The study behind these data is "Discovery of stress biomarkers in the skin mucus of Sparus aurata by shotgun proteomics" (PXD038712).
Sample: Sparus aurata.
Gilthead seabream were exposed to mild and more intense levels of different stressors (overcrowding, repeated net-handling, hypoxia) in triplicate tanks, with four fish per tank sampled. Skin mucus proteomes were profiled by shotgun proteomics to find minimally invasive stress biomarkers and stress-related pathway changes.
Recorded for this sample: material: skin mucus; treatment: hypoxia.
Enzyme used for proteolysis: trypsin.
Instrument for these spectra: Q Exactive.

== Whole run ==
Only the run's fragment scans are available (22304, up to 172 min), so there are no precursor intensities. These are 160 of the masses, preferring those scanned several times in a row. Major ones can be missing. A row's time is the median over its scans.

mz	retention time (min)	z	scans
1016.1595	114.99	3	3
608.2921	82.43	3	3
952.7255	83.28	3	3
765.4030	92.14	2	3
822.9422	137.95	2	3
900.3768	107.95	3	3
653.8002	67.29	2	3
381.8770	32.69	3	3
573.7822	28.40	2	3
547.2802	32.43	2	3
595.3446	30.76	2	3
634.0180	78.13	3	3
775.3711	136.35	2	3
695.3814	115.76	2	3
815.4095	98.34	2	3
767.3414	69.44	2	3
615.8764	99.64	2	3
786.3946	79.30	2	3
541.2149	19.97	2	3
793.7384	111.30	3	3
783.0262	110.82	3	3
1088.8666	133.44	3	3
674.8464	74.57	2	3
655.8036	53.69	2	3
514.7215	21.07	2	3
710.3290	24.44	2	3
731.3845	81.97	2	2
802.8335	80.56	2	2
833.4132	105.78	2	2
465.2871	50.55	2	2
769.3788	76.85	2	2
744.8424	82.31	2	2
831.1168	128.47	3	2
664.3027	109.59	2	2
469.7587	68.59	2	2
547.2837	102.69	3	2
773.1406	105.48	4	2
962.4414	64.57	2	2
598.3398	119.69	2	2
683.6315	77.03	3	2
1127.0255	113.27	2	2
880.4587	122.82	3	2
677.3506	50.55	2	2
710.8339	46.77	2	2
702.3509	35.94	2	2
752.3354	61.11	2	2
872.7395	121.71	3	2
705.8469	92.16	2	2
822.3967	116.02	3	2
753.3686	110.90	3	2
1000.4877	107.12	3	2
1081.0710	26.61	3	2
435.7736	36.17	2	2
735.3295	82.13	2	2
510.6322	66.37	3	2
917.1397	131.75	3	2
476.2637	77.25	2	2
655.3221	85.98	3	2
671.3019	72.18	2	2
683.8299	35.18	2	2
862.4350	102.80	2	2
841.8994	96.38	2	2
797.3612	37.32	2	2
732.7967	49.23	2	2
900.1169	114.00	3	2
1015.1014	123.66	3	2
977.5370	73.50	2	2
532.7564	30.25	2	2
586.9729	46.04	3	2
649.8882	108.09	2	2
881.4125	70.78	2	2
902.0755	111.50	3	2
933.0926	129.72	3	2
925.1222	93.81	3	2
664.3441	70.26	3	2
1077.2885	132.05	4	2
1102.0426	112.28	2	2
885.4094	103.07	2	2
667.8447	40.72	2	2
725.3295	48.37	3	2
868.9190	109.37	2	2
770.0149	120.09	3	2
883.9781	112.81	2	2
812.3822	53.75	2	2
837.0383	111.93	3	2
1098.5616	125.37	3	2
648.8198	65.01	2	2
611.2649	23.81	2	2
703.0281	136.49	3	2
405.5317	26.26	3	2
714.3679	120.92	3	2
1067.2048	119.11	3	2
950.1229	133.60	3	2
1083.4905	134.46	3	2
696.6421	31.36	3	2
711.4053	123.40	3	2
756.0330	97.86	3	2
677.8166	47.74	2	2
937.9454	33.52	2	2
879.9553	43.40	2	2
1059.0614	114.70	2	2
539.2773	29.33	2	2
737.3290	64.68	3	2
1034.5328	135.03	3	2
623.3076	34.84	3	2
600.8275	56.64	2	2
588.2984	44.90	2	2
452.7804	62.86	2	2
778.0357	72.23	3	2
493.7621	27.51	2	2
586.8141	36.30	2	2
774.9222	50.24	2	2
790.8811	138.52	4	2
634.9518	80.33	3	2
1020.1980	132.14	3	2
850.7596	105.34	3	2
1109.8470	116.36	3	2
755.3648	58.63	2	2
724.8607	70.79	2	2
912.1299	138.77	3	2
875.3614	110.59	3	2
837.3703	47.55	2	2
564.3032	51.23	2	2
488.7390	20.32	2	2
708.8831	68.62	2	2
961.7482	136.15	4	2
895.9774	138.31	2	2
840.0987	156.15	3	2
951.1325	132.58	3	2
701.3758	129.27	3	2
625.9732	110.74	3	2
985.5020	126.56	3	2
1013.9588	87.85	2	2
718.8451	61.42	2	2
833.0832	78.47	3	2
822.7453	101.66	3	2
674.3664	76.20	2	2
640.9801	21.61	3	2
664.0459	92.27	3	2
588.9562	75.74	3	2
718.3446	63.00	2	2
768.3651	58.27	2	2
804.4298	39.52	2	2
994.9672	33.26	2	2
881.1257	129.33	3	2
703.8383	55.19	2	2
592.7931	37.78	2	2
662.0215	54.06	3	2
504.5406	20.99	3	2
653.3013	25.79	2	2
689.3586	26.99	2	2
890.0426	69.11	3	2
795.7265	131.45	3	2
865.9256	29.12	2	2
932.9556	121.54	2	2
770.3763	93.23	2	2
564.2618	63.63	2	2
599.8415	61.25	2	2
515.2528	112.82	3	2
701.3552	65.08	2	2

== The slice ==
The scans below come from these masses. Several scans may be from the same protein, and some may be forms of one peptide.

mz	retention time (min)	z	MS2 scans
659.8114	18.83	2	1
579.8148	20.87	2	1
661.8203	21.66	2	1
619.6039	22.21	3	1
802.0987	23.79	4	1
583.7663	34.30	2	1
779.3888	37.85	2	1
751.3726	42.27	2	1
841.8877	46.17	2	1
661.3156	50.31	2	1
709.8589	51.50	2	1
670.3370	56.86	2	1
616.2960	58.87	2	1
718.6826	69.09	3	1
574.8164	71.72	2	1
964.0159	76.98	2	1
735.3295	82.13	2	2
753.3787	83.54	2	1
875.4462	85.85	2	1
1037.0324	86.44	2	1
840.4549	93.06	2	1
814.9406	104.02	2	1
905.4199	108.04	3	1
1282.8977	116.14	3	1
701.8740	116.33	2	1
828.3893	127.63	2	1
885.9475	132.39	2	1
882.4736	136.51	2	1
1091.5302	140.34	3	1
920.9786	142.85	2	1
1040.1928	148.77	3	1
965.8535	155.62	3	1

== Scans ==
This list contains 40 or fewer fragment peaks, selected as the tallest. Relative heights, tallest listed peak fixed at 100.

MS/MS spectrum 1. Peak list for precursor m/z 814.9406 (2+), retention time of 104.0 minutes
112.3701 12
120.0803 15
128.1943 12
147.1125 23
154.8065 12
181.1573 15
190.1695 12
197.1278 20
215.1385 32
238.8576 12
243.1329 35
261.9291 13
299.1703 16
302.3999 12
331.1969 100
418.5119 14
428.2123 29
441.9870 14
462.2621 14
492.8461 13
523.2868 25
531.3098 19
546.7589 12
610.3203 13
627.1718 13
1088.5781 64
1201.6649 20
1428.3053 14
Peaks accounted for:
147.1125	y1 +K
331.1969	y3 +PS
531.3098	y5 +SI
1088.5781	y10
1201.6649	y11 +I
243.1329	b2 +EL
428.2123	b4 +AN
523.2868	b5-H2O
610.3203	b6-H2O
215.1385	a2
299.1703	internal-LAN
Peptide matches: {"ELANISEIEVSIPSK": "highly likely, 90%"}

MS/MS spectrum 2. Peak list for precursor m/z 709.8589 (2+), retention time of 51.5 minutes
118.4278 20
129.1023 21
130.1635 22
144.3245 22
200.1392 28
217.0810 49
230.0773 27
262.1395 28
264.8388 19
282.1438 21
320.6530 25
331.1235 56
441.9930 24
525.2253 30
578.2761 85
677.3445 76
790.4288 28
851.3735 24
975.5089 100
Peaks accounted for:
262.1395	y2 +DK
578.2761	y5 +STQ
677.3445	y6 +V
790.4288	y7 +I
975.5089	y9 +GQ
217.0810	b2 +TD
331.1235	b3 +N
129.1023	y1-H2O
230.0773	internal-DN
Peptide matches: {"TDNLGQIVSTQDK": "almost certain, 99%"}

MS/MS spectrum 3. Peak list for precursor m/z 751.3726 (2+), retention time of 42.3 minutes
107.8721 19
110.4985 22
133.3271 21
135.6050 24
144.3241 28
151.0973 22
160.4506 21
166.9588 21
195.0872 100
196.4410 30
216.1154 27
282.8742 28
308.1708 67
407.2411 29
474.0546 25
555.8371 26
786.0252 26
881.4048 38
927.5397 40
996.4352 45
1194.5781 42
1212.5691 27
Peaks accounted for:
881.4048	y7
996.4352	y8 +D
1194.5781	y10 +VV
195.0872	b2 +GH
308.1708	b3 +I
407.2411	b4 +V
Peptide matches: {"GHIVVDEFQNTSR": "highly likely, 90%"}

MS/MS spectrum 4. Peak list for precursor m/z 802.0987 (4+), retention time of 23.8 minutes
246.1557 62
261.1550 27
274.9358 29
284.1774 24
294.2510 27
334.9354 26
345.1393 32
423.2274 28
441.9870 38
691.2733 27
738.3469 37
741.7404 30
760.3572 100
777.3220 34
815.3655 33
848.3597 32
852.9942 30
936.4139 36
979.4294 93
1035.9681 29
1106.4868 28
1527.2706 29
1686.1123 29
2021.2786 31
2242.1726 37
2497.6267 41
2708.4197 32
Peaks accounted for:
246.1557	y2 +AR
760.3572	y7
979.4294	y20++
1035.9681	y21++ +I
815.3655	y24+++ +C(cam)VN
345.1393	b3 +TDQ
848.3597	b26+++
Peptide matches: {"TDQGSDGTC(cam)VNISGAGGHDASNSEKPQSSDAR": "about even, 60%", "none of these": "about even, 40%"}

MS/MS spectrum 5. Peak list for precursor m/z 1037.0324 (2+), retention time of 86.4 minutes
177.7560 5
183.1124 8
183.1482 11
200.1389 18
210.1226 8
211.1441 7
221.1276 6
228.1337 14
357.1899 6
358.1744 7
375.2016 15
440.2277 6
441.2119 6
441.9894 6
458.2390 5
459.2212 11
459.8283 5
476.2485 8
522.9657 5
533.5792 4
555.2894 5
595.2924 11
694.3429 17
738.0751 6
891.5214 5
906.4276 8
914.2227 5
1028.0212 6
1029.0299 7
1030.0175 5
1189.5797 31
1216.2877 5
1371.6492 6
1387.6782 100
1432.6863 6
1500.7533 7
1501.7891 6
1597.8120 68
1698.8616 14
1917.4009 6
Peaks accounted for:
906.4276	y8
1189.5797	y11 +PSV
595.2924	y11++
1387.6782	y13 +PT
694.3429	y13++
1500.7533	y14 +L
1597.8120	y15 +P
1698.8616	y16 +T
228.1337	b2 +QV
375.2016	b3 +F
476.2485	b4 +T
210.1226	b2-H2O
357.1899	b3-H2O
358.1744	b3-NH3
458.2390	b4-H2O
459.2212	b4-NH3
555.2894	b5-H2O
200.1389	a2
1028.0212	p-H2O++
183.1482	internal-PL-CO
211.1441	internal-PL
Peptide matches: {"QVFTPLPTPSVNTENSVSR": "highly likely, 90%"}

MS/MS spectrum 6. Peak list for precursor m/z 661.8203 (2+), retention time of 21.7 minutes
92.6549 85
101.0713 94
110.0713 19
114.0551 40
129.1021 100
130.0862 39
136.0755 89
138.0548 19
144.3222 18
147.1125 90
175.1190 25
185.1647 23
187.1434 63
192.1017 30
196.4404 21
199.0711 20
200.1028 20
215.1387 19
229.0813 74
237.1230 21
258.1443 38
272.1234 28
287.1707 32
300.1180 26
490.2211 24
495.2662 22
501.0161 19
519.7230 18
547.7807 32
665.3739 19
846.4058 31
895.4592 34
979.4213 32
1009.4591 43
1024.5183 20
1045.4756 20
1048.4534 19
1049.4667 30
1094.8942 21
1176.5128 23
Peaks accounted for:
147.1125	y1 +K
665.3739	y5
895.4592	y7 +TE
547.7807	y9++ +AQ
114.0551	b1 +(ac)-A
229.0813	b2 +D
300.1180	b3 +A
129.1021	y1-H2O
130.0862	y1-NH3
258.1443	y2-NH3
272.1234	a3
101.0713	imm. Q
136.0755	imm. Y
Peptide matches: {"(ac)-ADAQTERAYQK": "almost certain, 99%"}

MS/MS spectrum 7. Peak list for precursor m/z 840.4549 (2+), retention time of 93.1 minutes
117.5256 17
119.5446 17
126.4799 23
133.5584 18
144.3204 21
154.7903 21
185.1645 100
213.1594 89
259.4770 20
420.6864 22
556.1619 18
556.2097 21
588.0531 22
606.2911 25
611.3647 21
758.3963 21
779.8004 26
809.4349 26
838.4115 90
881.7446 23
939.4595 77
Peaks accounted for:
838.4115	y7
939.4595	y8 +T
213.1594	b2 +VI
185.1645	a2
Peptide matches: {"VIINSTITPNMTFTK": "about even, 60%", "none of these": "about even, 40%"}

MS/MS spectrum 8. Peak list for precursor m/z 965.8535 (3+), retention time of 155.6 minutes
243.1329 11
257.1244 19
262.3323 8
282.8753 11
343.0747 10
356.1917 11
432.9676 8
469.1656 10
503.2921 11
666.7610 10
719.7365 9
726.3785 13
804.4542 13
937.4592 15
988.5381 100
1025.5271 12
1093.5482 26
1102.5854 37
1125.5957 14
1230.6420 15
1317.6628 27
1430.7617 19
Peaks accounted for:
503.2921	y4
804.4542	y7 +STL
988.5381	y9 +PS
1102.5854	y10 +N
1230.6420	y11 +Q
1317.6628	y12 +S
1430.7617	y13 +L
257.1244	b3 +AGQ
356.1917	b4 +V
726.3785	b8
1025.5271	b11 +LDA
937.4592	b10-NH3
243.1329	internal-IE
Peptide matches: {"AGQVADAILDAVIEVLSQNPSSTLNTIR": "highly likely, 90%"}

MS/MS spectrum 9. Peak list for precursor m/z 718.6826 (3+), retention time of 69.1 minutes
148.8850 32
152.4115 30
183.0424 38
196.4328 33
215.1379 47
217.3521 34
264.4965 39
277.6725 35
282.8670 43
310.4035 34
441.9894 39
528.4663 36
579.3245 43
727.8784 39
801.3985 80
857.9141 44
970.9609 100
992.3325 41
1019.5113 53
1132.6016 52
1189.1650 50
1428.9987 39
Peaks accounted for: no ion series assigned
Peptide matches: unassigned

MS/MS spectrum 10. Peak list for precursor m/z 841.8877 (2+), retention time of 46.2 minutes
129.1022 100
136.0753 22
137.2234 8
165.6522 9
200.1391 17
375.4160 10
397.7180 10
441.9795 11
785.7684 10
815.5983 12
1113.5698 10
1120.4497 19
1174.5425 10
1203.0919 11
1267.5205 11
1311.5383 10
Peaks accounted for:
1311.5383	y13
129.1022	y1-H2O
Peptide matches: {"KELSTMGTEGDAAEDK at M+1": "about even, 60%", "none of these": "about even, 40%"}

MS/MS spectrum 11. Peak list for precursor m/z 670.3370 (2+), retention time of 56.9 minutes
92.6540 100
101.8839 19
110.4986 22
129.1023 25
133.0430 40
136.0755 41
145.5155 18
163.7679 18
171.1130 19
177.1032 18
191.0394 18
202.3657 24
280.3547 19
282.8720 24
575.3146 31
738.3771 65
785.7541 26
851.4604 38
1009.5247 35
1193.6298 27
Peaks accounted for:
575.3146	y5
738.3771	y6 +Y
851.4604	y7 +L
1009.5247	y9 +GT
171.1130	b2 +LG
133.0430	imm. C(cam)
136.0755	imm. Y
Peptide matches: {"LGC(cam)GTLYVAETR": "highly likely, 90%"}

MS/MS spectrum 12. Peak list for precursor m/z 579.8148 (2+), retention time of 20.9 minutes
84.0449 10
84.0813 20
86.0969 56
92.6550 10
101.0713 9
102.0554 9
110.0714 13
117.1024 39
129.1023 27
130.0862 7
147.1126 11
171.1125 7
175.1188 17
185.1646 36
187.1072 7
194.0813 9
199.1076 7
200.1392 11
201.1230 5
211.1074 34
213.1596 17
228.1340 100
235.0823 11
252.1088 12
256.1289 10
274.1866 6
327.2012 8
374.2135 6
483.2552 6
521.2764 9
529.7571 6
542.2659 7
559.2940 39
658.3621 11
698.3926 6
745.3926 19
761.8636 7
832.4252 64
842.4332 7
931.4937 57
Peaks accounted for:
175.1188	y1 +R
374.2135	y3 +AQ
559.2940	y5 +GQ
658.3621	y6 +V
745.3926	y7 +S
832.4252	y8 +S
931.4937	y9 +V
228.1340	b2 +VQ
327.2012	b3 +V
542.2659	y5-NH3
521.2764	y10-H2O++
211.1074	b2-NH3
483.2552	b5-H2O
200.1392	a2
187.1072	internal-VS
84.0449	imm. Q-NH3
101.0713	imm. Q
Peptide matches: {"VQVSSVGQAQR": "almost certain, 99%"}

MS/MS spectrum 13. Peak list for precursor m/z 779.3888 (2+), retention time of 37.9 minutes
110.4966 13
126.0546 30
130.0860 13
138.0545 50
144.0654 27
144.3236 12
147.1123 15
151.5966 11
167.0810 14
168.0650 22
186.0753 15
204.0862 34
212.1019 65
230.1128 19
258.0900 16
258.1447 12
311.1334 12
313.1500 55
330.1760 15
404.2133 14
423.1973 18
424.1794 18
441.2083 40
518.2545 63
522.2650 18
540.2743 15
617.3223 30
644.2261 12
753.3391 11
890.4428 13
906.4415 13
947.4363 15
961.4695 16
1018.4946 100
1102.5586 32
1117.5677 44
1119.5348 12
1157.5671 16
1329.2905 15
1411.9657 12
Peaks accounted for: no ion series assigned
Peptide matches: no confident match

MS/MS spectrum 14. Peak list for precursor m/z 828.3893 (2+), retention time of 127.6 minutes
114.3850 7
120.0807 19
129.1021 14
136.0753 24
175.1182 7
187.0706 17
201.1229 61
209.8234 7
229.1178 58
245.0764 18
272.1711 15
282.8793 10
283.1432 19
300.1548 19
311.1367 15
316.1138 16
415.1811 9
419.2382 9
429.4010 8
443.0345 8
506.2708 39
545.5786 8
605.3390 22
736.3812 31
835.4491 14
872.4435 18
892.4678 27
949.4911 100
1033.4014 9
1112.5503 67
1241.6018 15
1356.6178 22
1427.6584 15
Peaks accounted for:
175.1182	y1 +R
272.1711	y2 +P
419.2382	y3 +F
506.2708	y4 +S
605.3390	y5 +V
736.3812	y6 +M
835.4491	y7 +V
892.4678	y8 +G
949.4911	y9 +G
1112.5503	y10 +Y
1241.6018	y11 +E
1356.6178	y12 +D
1427.6584	y13 +A
229.1178	b2 +DL
300.1548	b3 +A
415.1811	b4 +D
201.1229	a2
187.0706	internal-AD
245.0764	internal-DE
316.1138	internal-ADE
120.0807	imm. F
136.0753	imm. Y
Peptide matches: {"DLADEYGGVMVSFPR": "almost certain, 99%"}

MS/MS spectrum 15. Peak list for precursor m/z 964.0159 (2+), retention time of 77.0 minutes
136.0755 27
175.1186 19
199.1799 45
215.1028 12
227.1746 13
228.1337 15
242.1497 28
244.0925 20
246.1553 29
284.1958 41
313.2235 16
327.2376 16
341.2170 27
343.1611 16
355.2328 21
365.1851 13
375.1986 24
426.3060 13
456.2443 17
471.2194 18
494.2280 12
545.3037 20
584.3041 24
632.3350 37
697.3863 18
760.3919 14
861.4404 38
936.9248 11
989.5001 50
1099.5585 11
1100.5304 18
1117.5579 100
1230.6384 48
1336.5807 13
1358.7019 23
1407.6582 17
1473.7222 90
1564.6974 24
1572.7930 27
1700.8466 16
Peaks accounted for:
175.1186	y1 +R
246.1553	y2 +A
375.1986	y3 +E
545.3037	y5 +GL
632.3350	y6 +S
760.3919	y7 +Q
861.4404	y8 +T
989.5001	y9 +Q
1117.5579	y10 +Q
1230.6384	y11 +I
1358.7019	y12 +Q
1473.7222	y13 +D
1572.7930	y14 +V
1700.8466	y16 +GA
227.1746	b2 +II
284.1958	b3 +G
355.2328	b4 +A
697.3863	b7 +VDQ
1100.5304	y10-NH3
199.1799	a2
327.2376	a4
215.1028	internal-VD
228.1337	internal-GAV
242.1497	internal-QI
244.0925	internal-DQ
341.2170	internal-IGAV
343.1611	internal-VDQ
456.2443	internal-VDQI
Peptide matches: {"IIGAVDQIQQTQSGLEAR": "almost certain, 99%"}
Looks chimeric with: LAEQAERYDEMVESMK, charge 2, m/z 964.94; its peaks: y3 365.1851, y4 494.2280, b11 1336.5807, b13 1564.6974

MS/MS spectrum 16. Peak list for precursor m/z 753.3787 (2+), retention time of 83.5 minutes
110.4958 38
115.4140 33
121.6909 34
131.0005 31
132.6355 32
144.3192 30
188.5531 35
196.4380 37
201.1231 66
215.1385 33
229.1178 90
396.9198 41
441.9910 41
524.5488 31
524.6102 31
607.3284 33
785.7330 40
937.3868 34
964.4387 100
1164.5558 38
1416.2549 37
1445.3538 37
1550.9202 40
Peaks accounted for:
964.4387	y8
1164.5558	y10 +TV
229.1178	b2 +VE
201.1231	a2
Peptide matches: {"VELTVSC(cam)DNLLDK": "highly likely, 90%"}

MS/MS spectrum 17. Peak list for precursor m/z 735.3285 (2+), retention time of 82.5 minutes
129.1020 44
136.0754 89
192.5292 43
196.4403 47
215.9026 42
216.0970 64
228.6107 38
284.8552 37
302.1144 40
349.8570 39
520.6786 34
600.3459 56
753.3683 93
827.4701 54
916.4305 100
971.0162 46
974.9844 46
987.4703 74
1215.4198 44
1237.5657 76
Peaks accounted for:
753.3683	y6
916.4305	y7 +Y
987.4703	y8 +A
1237.5657	y10 +SY
302.1144	b3-H2O
136.0754	imm. Y
Peptide matches: {"MTSYAYFVATC(cam)R": "highly likely, 90%"}

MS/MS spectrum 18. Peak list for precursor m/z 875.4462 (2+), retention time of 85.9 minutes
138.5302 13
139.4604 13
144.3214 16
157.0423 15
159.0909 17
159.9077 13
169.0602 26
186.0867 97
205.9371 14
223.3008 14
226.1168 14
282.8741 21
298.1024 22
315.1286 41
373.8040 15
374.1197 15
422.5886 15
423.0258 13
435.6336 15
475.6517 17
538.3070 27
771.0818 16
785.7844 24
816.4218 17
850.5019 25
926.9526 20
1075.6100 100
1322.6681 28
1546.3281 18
Peaks accounted for:
850.5019	y8
1075.6100	y10 +PQ
538.3070	y10++
1322.6681	y12 +SC(cam)
186.0867	b2 +GQ
315.1286	b3 +E
169.0602	b2-NH3
298.1024	b3-NH3
226.1168	internal-PQ
Peptide matches: {"GQELSC(cam)PQGYTGLVLK": "highly likely, 90%"}

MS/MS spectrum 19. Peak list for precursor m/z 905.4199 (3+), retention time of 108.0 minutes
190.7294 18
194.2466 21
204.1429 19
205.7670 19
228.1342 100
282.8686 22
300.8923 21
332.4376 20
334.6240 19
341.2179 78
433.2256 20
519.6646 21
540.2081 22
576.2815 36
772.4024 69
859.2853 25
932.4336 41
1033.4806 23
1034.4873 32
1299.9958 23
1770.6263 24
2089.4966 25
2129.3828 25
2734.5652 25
Peaks accounted for:
576.2815	y6
772.4024	y8 +PV
932.4336	y9 +C(cam)
1033.4806	y10 +T
228.1342	b2 +IN
341.2179	b3 +L
Peptide matches: {"INLIYGTISDSC(cam)TDQTC(cam)PVMSGGPK": "highly likely, 90%"}

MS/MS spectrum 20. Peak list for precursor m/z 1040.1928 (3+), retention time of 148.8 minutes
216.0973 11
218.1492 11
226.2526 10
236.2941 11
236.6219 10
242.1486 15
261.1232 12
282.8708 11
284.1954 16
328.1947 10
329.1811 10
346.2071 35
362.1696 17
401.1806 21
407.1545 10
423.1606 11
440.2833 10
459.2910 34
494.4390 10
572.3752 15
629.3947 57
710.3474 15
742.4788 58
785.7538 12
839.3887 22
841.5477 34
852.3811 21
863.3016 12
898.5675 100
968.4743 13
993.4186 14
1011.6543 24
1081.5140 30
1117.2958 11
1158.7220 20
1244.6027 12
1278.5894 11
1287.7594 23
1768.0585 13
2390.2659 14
Peaks accounted for:
218.1492	y2 +AK
346.2071	y3 +Q
459.2910	y4 +L
572.3752	y5 +L
629.3947	y6 +G
742.4788	y7 +I
841.5477	y8 +V
898.5675	y9 +G
1011.6543	y10 +L
1158.7220	y11 +F
1287.7594	y12 +E
261.1232	b2 +(ac)-AF
362.1696	b3 +T
710.3474	b6 +GKY
839.3887	b7 +E
1081.5140	b9 +LE
328.1947	y3-H2O
329.1811	y3-NH3
401.1806	b4-H2O
1278.5894	b11-H2O
216.0973	internal-SQ
242.1486	internal-LQ
284.1954	internal-IGL
407.1545	internal-ENY
Peptide matches: {"(ac)-AFTGKYELESQENYEEFLGVIGLLQAK": "almost certain, 99%"}

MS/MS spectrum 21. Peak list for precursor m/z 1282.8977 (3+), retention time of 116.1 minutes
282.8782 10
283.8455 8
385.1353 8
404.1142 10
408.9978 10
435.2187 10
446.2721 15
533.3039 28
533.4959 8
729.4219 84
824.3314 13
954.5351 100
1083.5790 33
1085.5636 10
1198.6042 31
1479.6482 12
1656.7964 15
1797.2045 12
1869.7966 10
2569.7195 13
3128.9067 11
Peaks accounted for:
446.2721	y4
533.3039	y5 +S
729.4219	y7 +PV
954.5351	y9 +PQ
1083.5790	y10 +E
1198.6042	y11 +D
1656.7964	y15
824.3314	b7
Peptide matches: {"LTSDYEDTADEGGTYTDNELDETLDEPQPVSAISR": "about even, 60%", "none of these": "about even, 40%"}

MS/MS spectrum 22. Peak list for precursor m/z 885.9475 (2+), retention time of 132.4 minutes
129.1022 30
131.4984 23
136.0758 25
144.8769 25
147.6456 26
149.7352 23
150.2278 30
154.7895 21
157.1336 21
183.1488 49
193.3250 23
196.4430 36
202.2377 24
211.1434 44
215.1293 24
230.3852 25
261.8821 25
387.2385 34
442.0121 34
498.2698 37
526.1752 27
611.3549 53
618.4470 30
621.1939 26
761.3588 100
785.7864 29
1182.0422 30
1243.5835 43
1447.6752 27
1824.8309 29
Peaks accounted for:
761.3588	y6
1243.5835	y10
1447.6752	y12 +GF
211.1434	b2 +LP
129.1022	y1-H2O
611.3549	b6-H2O
183.1488	a2
Peptide matches: {"LPLGFTFSFPC(cam)QQTK": "highly likely, 90%"}

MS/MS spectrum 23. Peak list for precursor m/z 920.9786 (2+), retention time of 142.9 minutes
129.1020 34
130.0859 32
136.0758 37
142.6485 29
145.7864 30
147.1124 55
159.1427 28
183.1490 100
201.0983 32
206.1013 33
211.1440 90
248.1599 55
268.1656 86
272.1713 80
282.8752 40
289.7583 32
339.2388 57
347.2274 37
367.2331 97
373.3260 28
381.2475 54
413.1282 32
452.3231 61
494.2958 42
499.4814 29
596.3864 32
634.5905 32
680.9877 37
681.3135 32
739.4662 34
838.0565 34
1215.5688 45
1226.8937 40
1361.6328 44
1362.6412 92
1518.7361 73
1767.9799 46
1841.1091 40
Peaks accounted for:
147.1124	y1 +K
248.1599	y2 +T
347.2274	y3 +V
494.2958	y4 +F
1361.6328	y11
681.3135	y11++
211.1440	b2 +LP
381.2475	b4 +LG
129.1020	y1-H2O
130.0859	y1-NH3
183.1490	a2
268.1656	internal-PLG
367.2331	internal-PLGV
Peptide matches: {"LPLGVFTNDFQDFVTK": "highly likely, 90%"}

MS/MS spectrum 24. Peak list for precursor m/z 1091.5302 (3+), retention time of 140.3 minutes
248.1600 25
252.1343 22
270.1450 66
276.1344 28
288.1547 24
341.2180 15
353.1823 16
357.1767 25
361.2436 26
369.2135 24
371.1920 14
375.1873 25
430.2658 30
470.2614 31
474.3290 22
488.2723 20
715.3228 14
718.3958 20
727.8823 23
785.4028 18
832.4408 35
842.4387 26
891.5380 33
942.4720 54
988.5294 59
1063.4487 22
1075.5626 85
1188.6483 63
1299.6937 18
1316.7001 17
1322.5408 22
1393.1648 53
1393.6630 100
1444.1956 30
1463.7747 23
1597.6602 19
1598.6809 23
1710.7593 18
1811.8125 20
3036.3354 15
Peaks accounted for:
248.1600	y2 +TK
361.2436	y3 +I
474.3290	y4 +I
718.3958	y6 +ED
832.4408	y7 +N
988.5294	y9 +GV
1075.5626	y10 +S
1188.6483	y11 +L
1316.7001	y12 +Q
1463.7747	y13 +F
1393.1648	y23++
288.1547	b3 +LSS
488.2723	b5 +VT
1710.7593	b14
270.1450	b3-H2O
369.2135	b4-H2O
470.2614	b5-H2O
276.1344	internal-FQ
375.1873	internal-SSVT
1393.6630	y23++ isotope
Peptide matches: {"LSSVTPEDWTRYDC(cam)VFQLSGVNEDIITK": "highly likely, 90%"}

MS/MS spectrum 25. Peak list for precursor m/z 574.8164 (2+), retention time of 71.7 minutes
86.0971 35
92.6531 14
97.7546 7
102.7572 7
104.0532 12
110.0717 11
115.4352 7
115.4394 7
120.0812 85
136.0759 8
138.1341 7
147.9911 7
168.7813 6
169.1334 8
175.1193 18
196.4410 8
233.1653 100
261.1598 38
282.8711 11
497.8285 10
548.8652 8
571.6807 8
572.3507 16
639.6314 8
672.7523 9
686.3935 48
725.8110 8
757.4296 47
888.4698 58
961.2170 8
Peaks accounted for:
175.1193	y1 +R
572.3507	y5
686.3935	y6 +N
757.4296	y7 +A
888.4698	y8 +M
261.1598	b2 +FL
233.1653	a2
86.0971	imm. L/I
104.0532	imm. M
120.0812	imm. F
Peptide matches: {"FLMANGQLVR": "almost certain, 99%"}

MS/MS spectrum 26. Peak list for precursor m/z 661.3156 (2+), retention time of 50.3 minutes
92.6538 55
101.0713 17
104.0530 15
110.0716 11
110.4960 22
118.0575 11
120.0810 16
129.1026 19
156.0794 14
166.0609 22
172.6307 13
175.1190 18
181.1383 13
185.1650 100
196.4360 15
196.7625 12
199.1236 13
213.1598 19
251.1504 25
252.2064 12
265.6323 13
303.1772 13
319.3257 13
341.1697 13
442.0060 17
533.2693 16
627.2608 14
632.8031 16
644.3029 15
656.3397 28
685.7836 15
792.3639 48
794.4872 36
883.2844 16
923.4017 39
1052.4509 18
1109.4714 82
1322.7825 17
Peaks accounted for:
175.1190	y1 +R
303.1772	y3 +GA
533.2693	y5 +ET
792.3639	y7 +MQ
923.4017	y8 +M
1052.4509	y9 +E
1109.4714	y10 +G
213.1598	b2 +LV
644.3029	y6-NH3
185.1650	a2
101.0713	imm. Q
104.0530	imm. M
Peptide matches: {"LVGEMMQETGAR": "almost certain, 99%"}

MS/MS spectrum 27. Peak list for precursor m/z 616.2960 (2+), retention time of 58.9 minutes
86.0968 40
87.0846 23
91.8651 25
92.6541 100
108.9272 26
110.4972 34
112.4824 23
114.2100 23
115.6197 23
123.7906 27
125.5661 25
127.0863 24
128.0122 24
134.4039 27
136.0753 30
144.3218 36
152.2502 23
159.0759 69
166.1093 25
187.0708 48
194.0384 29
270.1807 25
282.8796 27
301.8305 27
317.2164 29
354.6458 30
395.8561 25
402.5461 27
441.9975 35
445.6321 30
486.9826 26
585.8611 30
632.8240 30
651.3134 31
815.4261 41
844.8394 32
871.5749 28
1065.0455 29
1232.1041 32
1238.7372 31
Peaks accounted for:
317.2164	y3 +AVK
815.4261	y7
187.0708	b2 +DA
159.0759	a2
136.0753	imm. Y
Peptide matches: {"DATETSFYAVK": "highly likely, 90%"}

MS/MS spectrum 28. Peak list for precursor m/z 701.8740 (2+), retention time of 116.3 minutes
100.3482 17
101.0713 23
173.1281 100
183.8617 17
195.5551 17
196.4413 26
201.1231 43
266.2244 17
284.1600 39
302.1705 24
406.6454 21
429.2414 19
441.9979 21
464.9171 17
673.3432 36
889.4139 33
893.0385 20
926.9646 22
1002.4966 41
Peaks accounted for:
673.3432	y5
889.4139	y7 +DT
1002.4966	y8 +I
201.1231	b2 +SI
302.1705	b3 +T
284.1600	b3-H2O
173.1281	a2
Peptide matches: {"SITVIDTPGWWK": "highly likely, 90%"}

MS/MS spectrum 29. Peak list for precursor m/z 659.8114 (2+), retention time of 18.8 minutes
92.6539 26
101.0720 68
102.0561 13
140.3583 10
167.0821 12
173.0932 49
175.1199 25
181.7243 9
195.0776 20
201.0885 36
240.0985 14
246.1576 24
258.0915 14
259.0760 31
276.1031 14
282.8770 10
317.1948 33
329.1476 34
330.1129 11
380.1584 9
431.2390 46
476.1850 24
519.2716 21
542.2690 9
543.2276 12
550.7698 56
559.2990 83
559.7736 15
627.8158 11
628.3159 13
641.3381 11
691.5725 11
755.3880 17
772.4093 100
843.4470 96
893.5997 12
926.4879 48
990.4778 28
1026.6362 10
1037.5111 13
Peaks accounted for:
175.1199	y1 +R
246.1576	y2 +A
317.1948	y3 +A
431.2390	y4 +N
559.2990	y5 +Q
772.4093	y7 +NV
843.4470	y8 +A
990.4778	y9 +M(ox)
559.7736	y10++ +Q
201.0885	b2 +AE
329.1476	b3 +Q
476.1850	b4 +M(ox)
542.2690	y5-NH3
641.3381	y6-NH3
755.3880	y7-NH3
926.4879	y9-CH4SO
173.0932	a2
627.8158	p-CH4SO++
276.1031	internal-QM(ox)
101.0720	imm. Q
102.0561	imm. E
628.3159	p-CH4SO++ isotope
Peptide matches: {"AEQM(ox)ANVQNAAR": "almost certain, 99%"}

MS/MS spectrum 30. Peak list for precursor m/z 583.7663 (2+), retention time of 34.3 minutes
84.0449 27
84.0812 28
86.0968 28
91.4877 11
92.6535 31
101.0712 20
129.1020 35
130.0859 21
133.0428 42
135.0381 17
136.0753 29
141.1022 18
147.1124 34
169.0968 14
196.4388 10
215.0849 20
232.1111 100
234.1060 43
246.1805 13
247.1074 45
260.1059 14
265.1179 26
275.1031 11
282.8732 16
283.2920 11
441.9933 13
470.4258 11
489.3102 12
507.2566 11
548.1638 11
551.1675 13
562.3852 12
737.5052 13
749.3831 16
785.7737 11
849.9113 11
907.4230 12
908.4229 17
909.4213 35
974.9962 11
Peaks accounted for: no ion series assigned
Peptide matches: unidentified

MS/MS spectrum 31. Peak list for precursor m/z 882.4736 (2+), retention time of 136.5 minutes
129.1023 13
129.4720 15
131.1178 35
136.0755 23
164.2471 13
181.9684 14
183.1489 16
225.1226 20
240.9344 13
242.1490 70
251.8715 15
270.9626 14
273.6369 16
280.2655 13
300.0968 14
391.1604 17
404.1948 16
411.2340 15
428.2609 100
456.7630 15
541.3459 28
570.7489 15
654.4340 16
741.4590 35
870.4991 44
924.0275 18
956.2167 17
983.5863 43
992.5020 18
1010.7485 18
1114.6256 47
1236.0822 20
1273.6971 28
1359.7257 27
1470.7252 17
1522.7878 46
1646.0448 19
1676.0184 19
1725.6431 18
Peaks accounted for:
428.2609	y4
541.3459	y5 +L
654.4340	y6 +L
741.4590	y7 +S
870.4991	y8 +E
983.5863	y9 +L
1114.6256	y10 +M
1359.7257	y13 +SSA
1522.7878	y14 +Y
242.1490	b2 +IQ
411.2340	y4-NH3
225.1226	b2-NH3
136.0755	imm. Y
Peptide matches: {"IQYSSAMLESLLPGVR": "almost certain, 99%"}

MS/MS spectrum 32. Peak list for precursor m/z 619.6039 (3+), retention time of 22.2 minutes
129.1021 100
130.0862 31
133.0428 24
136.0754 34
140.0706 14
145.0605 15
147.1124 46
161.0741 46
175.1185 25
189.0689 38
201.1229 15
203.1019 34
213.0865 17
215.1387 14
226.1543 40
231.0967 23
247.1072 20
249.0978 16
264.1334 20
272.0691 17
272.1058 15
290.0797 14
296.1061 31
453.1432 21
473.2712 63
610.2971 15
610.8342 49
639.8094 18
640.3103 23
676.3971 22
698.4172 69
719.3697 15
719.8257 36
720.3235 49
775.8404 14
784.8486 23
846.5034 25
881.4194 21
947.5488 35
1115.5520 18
Peaks accounted for:
147.1124	y1 +K
473.2712	y4 +PTQ
698.4172	y6 +PK
1115.5520	y9 +EC(cam)Q
639.8094	y10++ +Y
719.8257	y11++ +C(cam)
189.0689	b2 +GM
129.1021	y1-H2O
130.0862	y1-NH3
775.8404	y12-NH3++
272.1058	b3-H2O
161.0741	a2
453.1432	internal-EC(cam)Y
133.0428	imm. C(cam)
136.0754	imm. Y
640.3103	y10++ isotope
720.3235	y11++ isotope
Peptide matches: {"GMTEC(cam)YEC(cam)QPKPTQK": "almost certain, 99%"}

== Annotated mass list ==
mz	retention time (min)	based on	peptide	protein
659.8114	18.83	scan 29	AEQM(ox)ANVQNAAR	TJP2
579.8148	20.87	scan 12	VQVSSVGQAQR	rnaseh2c
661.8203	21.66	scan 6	(ac)-ADAQTERAYQK	RPS11
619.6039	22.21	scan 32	GMTEC(cam)YEC(cam)QPKPTQK	UBA2
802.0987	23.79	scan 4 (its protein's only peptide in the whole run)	TDQGSDGTC(cam)VNISGAGGHDASNSEKPQSSDAR (uncertain)	tspy, if the peptide is right (rests on one peptide)
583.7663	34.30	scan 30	not assigned	-
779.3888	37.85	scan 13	not assigned	-
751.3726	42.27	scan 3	GHIVVDEFQNTSR	GSR
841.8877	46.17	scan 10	KELSTMGTEGDAAEDK at M+1 (uncertain)	CAVIN1, if the peptide is right
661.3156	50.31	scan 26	LVGEMMQETGAR	HDLBP
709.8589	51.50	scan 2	TDNLGQIVSTQDK	DPP9
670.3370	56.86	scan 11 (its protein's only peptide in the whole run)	LGC(cam)GTLYVAETR	CLNS1A (rests on one peptide)
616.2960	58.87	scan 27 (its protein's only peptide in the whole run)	DATETSFYAVK	PRPF39 (rests on one peptide)
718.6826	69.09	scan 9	not assigned	-
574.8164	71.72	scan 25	FLMANGQLVR	GDI2
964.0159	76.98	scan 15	IIGAVDQIQQTQSGLEAR	CAVIN1
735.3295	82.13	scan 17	MTSYAYFVATC(cam)R	HMGB2
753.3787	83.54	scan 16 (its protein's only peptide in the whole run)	VELTVSC(cam)DNLLDK	CPNE3 (rests on one peptide)
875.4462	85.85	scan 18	GQELSC(cam)PQGYTGLVLK	rnaseh2c
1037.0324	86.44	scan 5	QVFTPLPTPSVNTENSVSR	Desmoglein-2-like (A0A671UXE2)
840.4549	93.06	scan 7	VIINSTITPNMTFTK (uncertain)	HOMER2, if the peptide is right
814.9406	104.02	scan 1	ELANISEIEVSIPSK	HDLBP
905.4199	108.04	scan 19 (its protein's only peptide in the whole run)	INLIYGTISDSC(cam)TDQTC(cam)PVMSGGPK	MOB3A (rests on one peptide)
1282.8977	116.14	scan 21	LTSDYEDTADEGGTYTDNELDETLDEPQPVSAISR (uncertain)	TJP2, if the peptide is right
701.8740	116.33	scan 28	SITVIDTPGWWK	AIG1-type G domain-containing protein (A0A671U0M7)
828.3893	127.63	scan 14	DLADEYGGVMVSFPR	HDLBP
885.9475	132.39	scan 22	LPLGFTFSFPC(cam)QQTK	hk2
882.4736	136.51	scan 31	IQYSSAMLESLLPGVR	NPEPPS
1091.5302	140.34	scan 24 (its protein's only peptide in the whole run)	LSSVTPEDWTRYDC(cam)VFQLSGVNEDIITK	H-2 class I histocompatibility antigen, Q9 alpha chain-like (A0A671XE86) (rests on one peptide)
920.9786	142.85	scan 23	LPLGVFTNDFQDFVTK	MAP2K2
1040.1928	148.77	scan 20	(ac)-AFTGKYELESQENYEEFLGVIGLLQAK	FABP6
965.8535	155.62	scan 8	AGQVADAILDAVIEVLSQNPSSTLNTIR	parp14rs1

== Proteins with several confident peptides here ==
- Scans 1, 14 and 26: 3 peptides of Vigilin (HDLBP, A0A671VJ82). These scans cover residues 248-259, 653-667 and 829-843 of its 1274 residues.
- Scans 12 and 18: 2 peptides of Ribonuclease H2, subunit C (rnaseh2c, A0A671X010). These scans cover residues 10-20 and 64-79 of its 141 residues.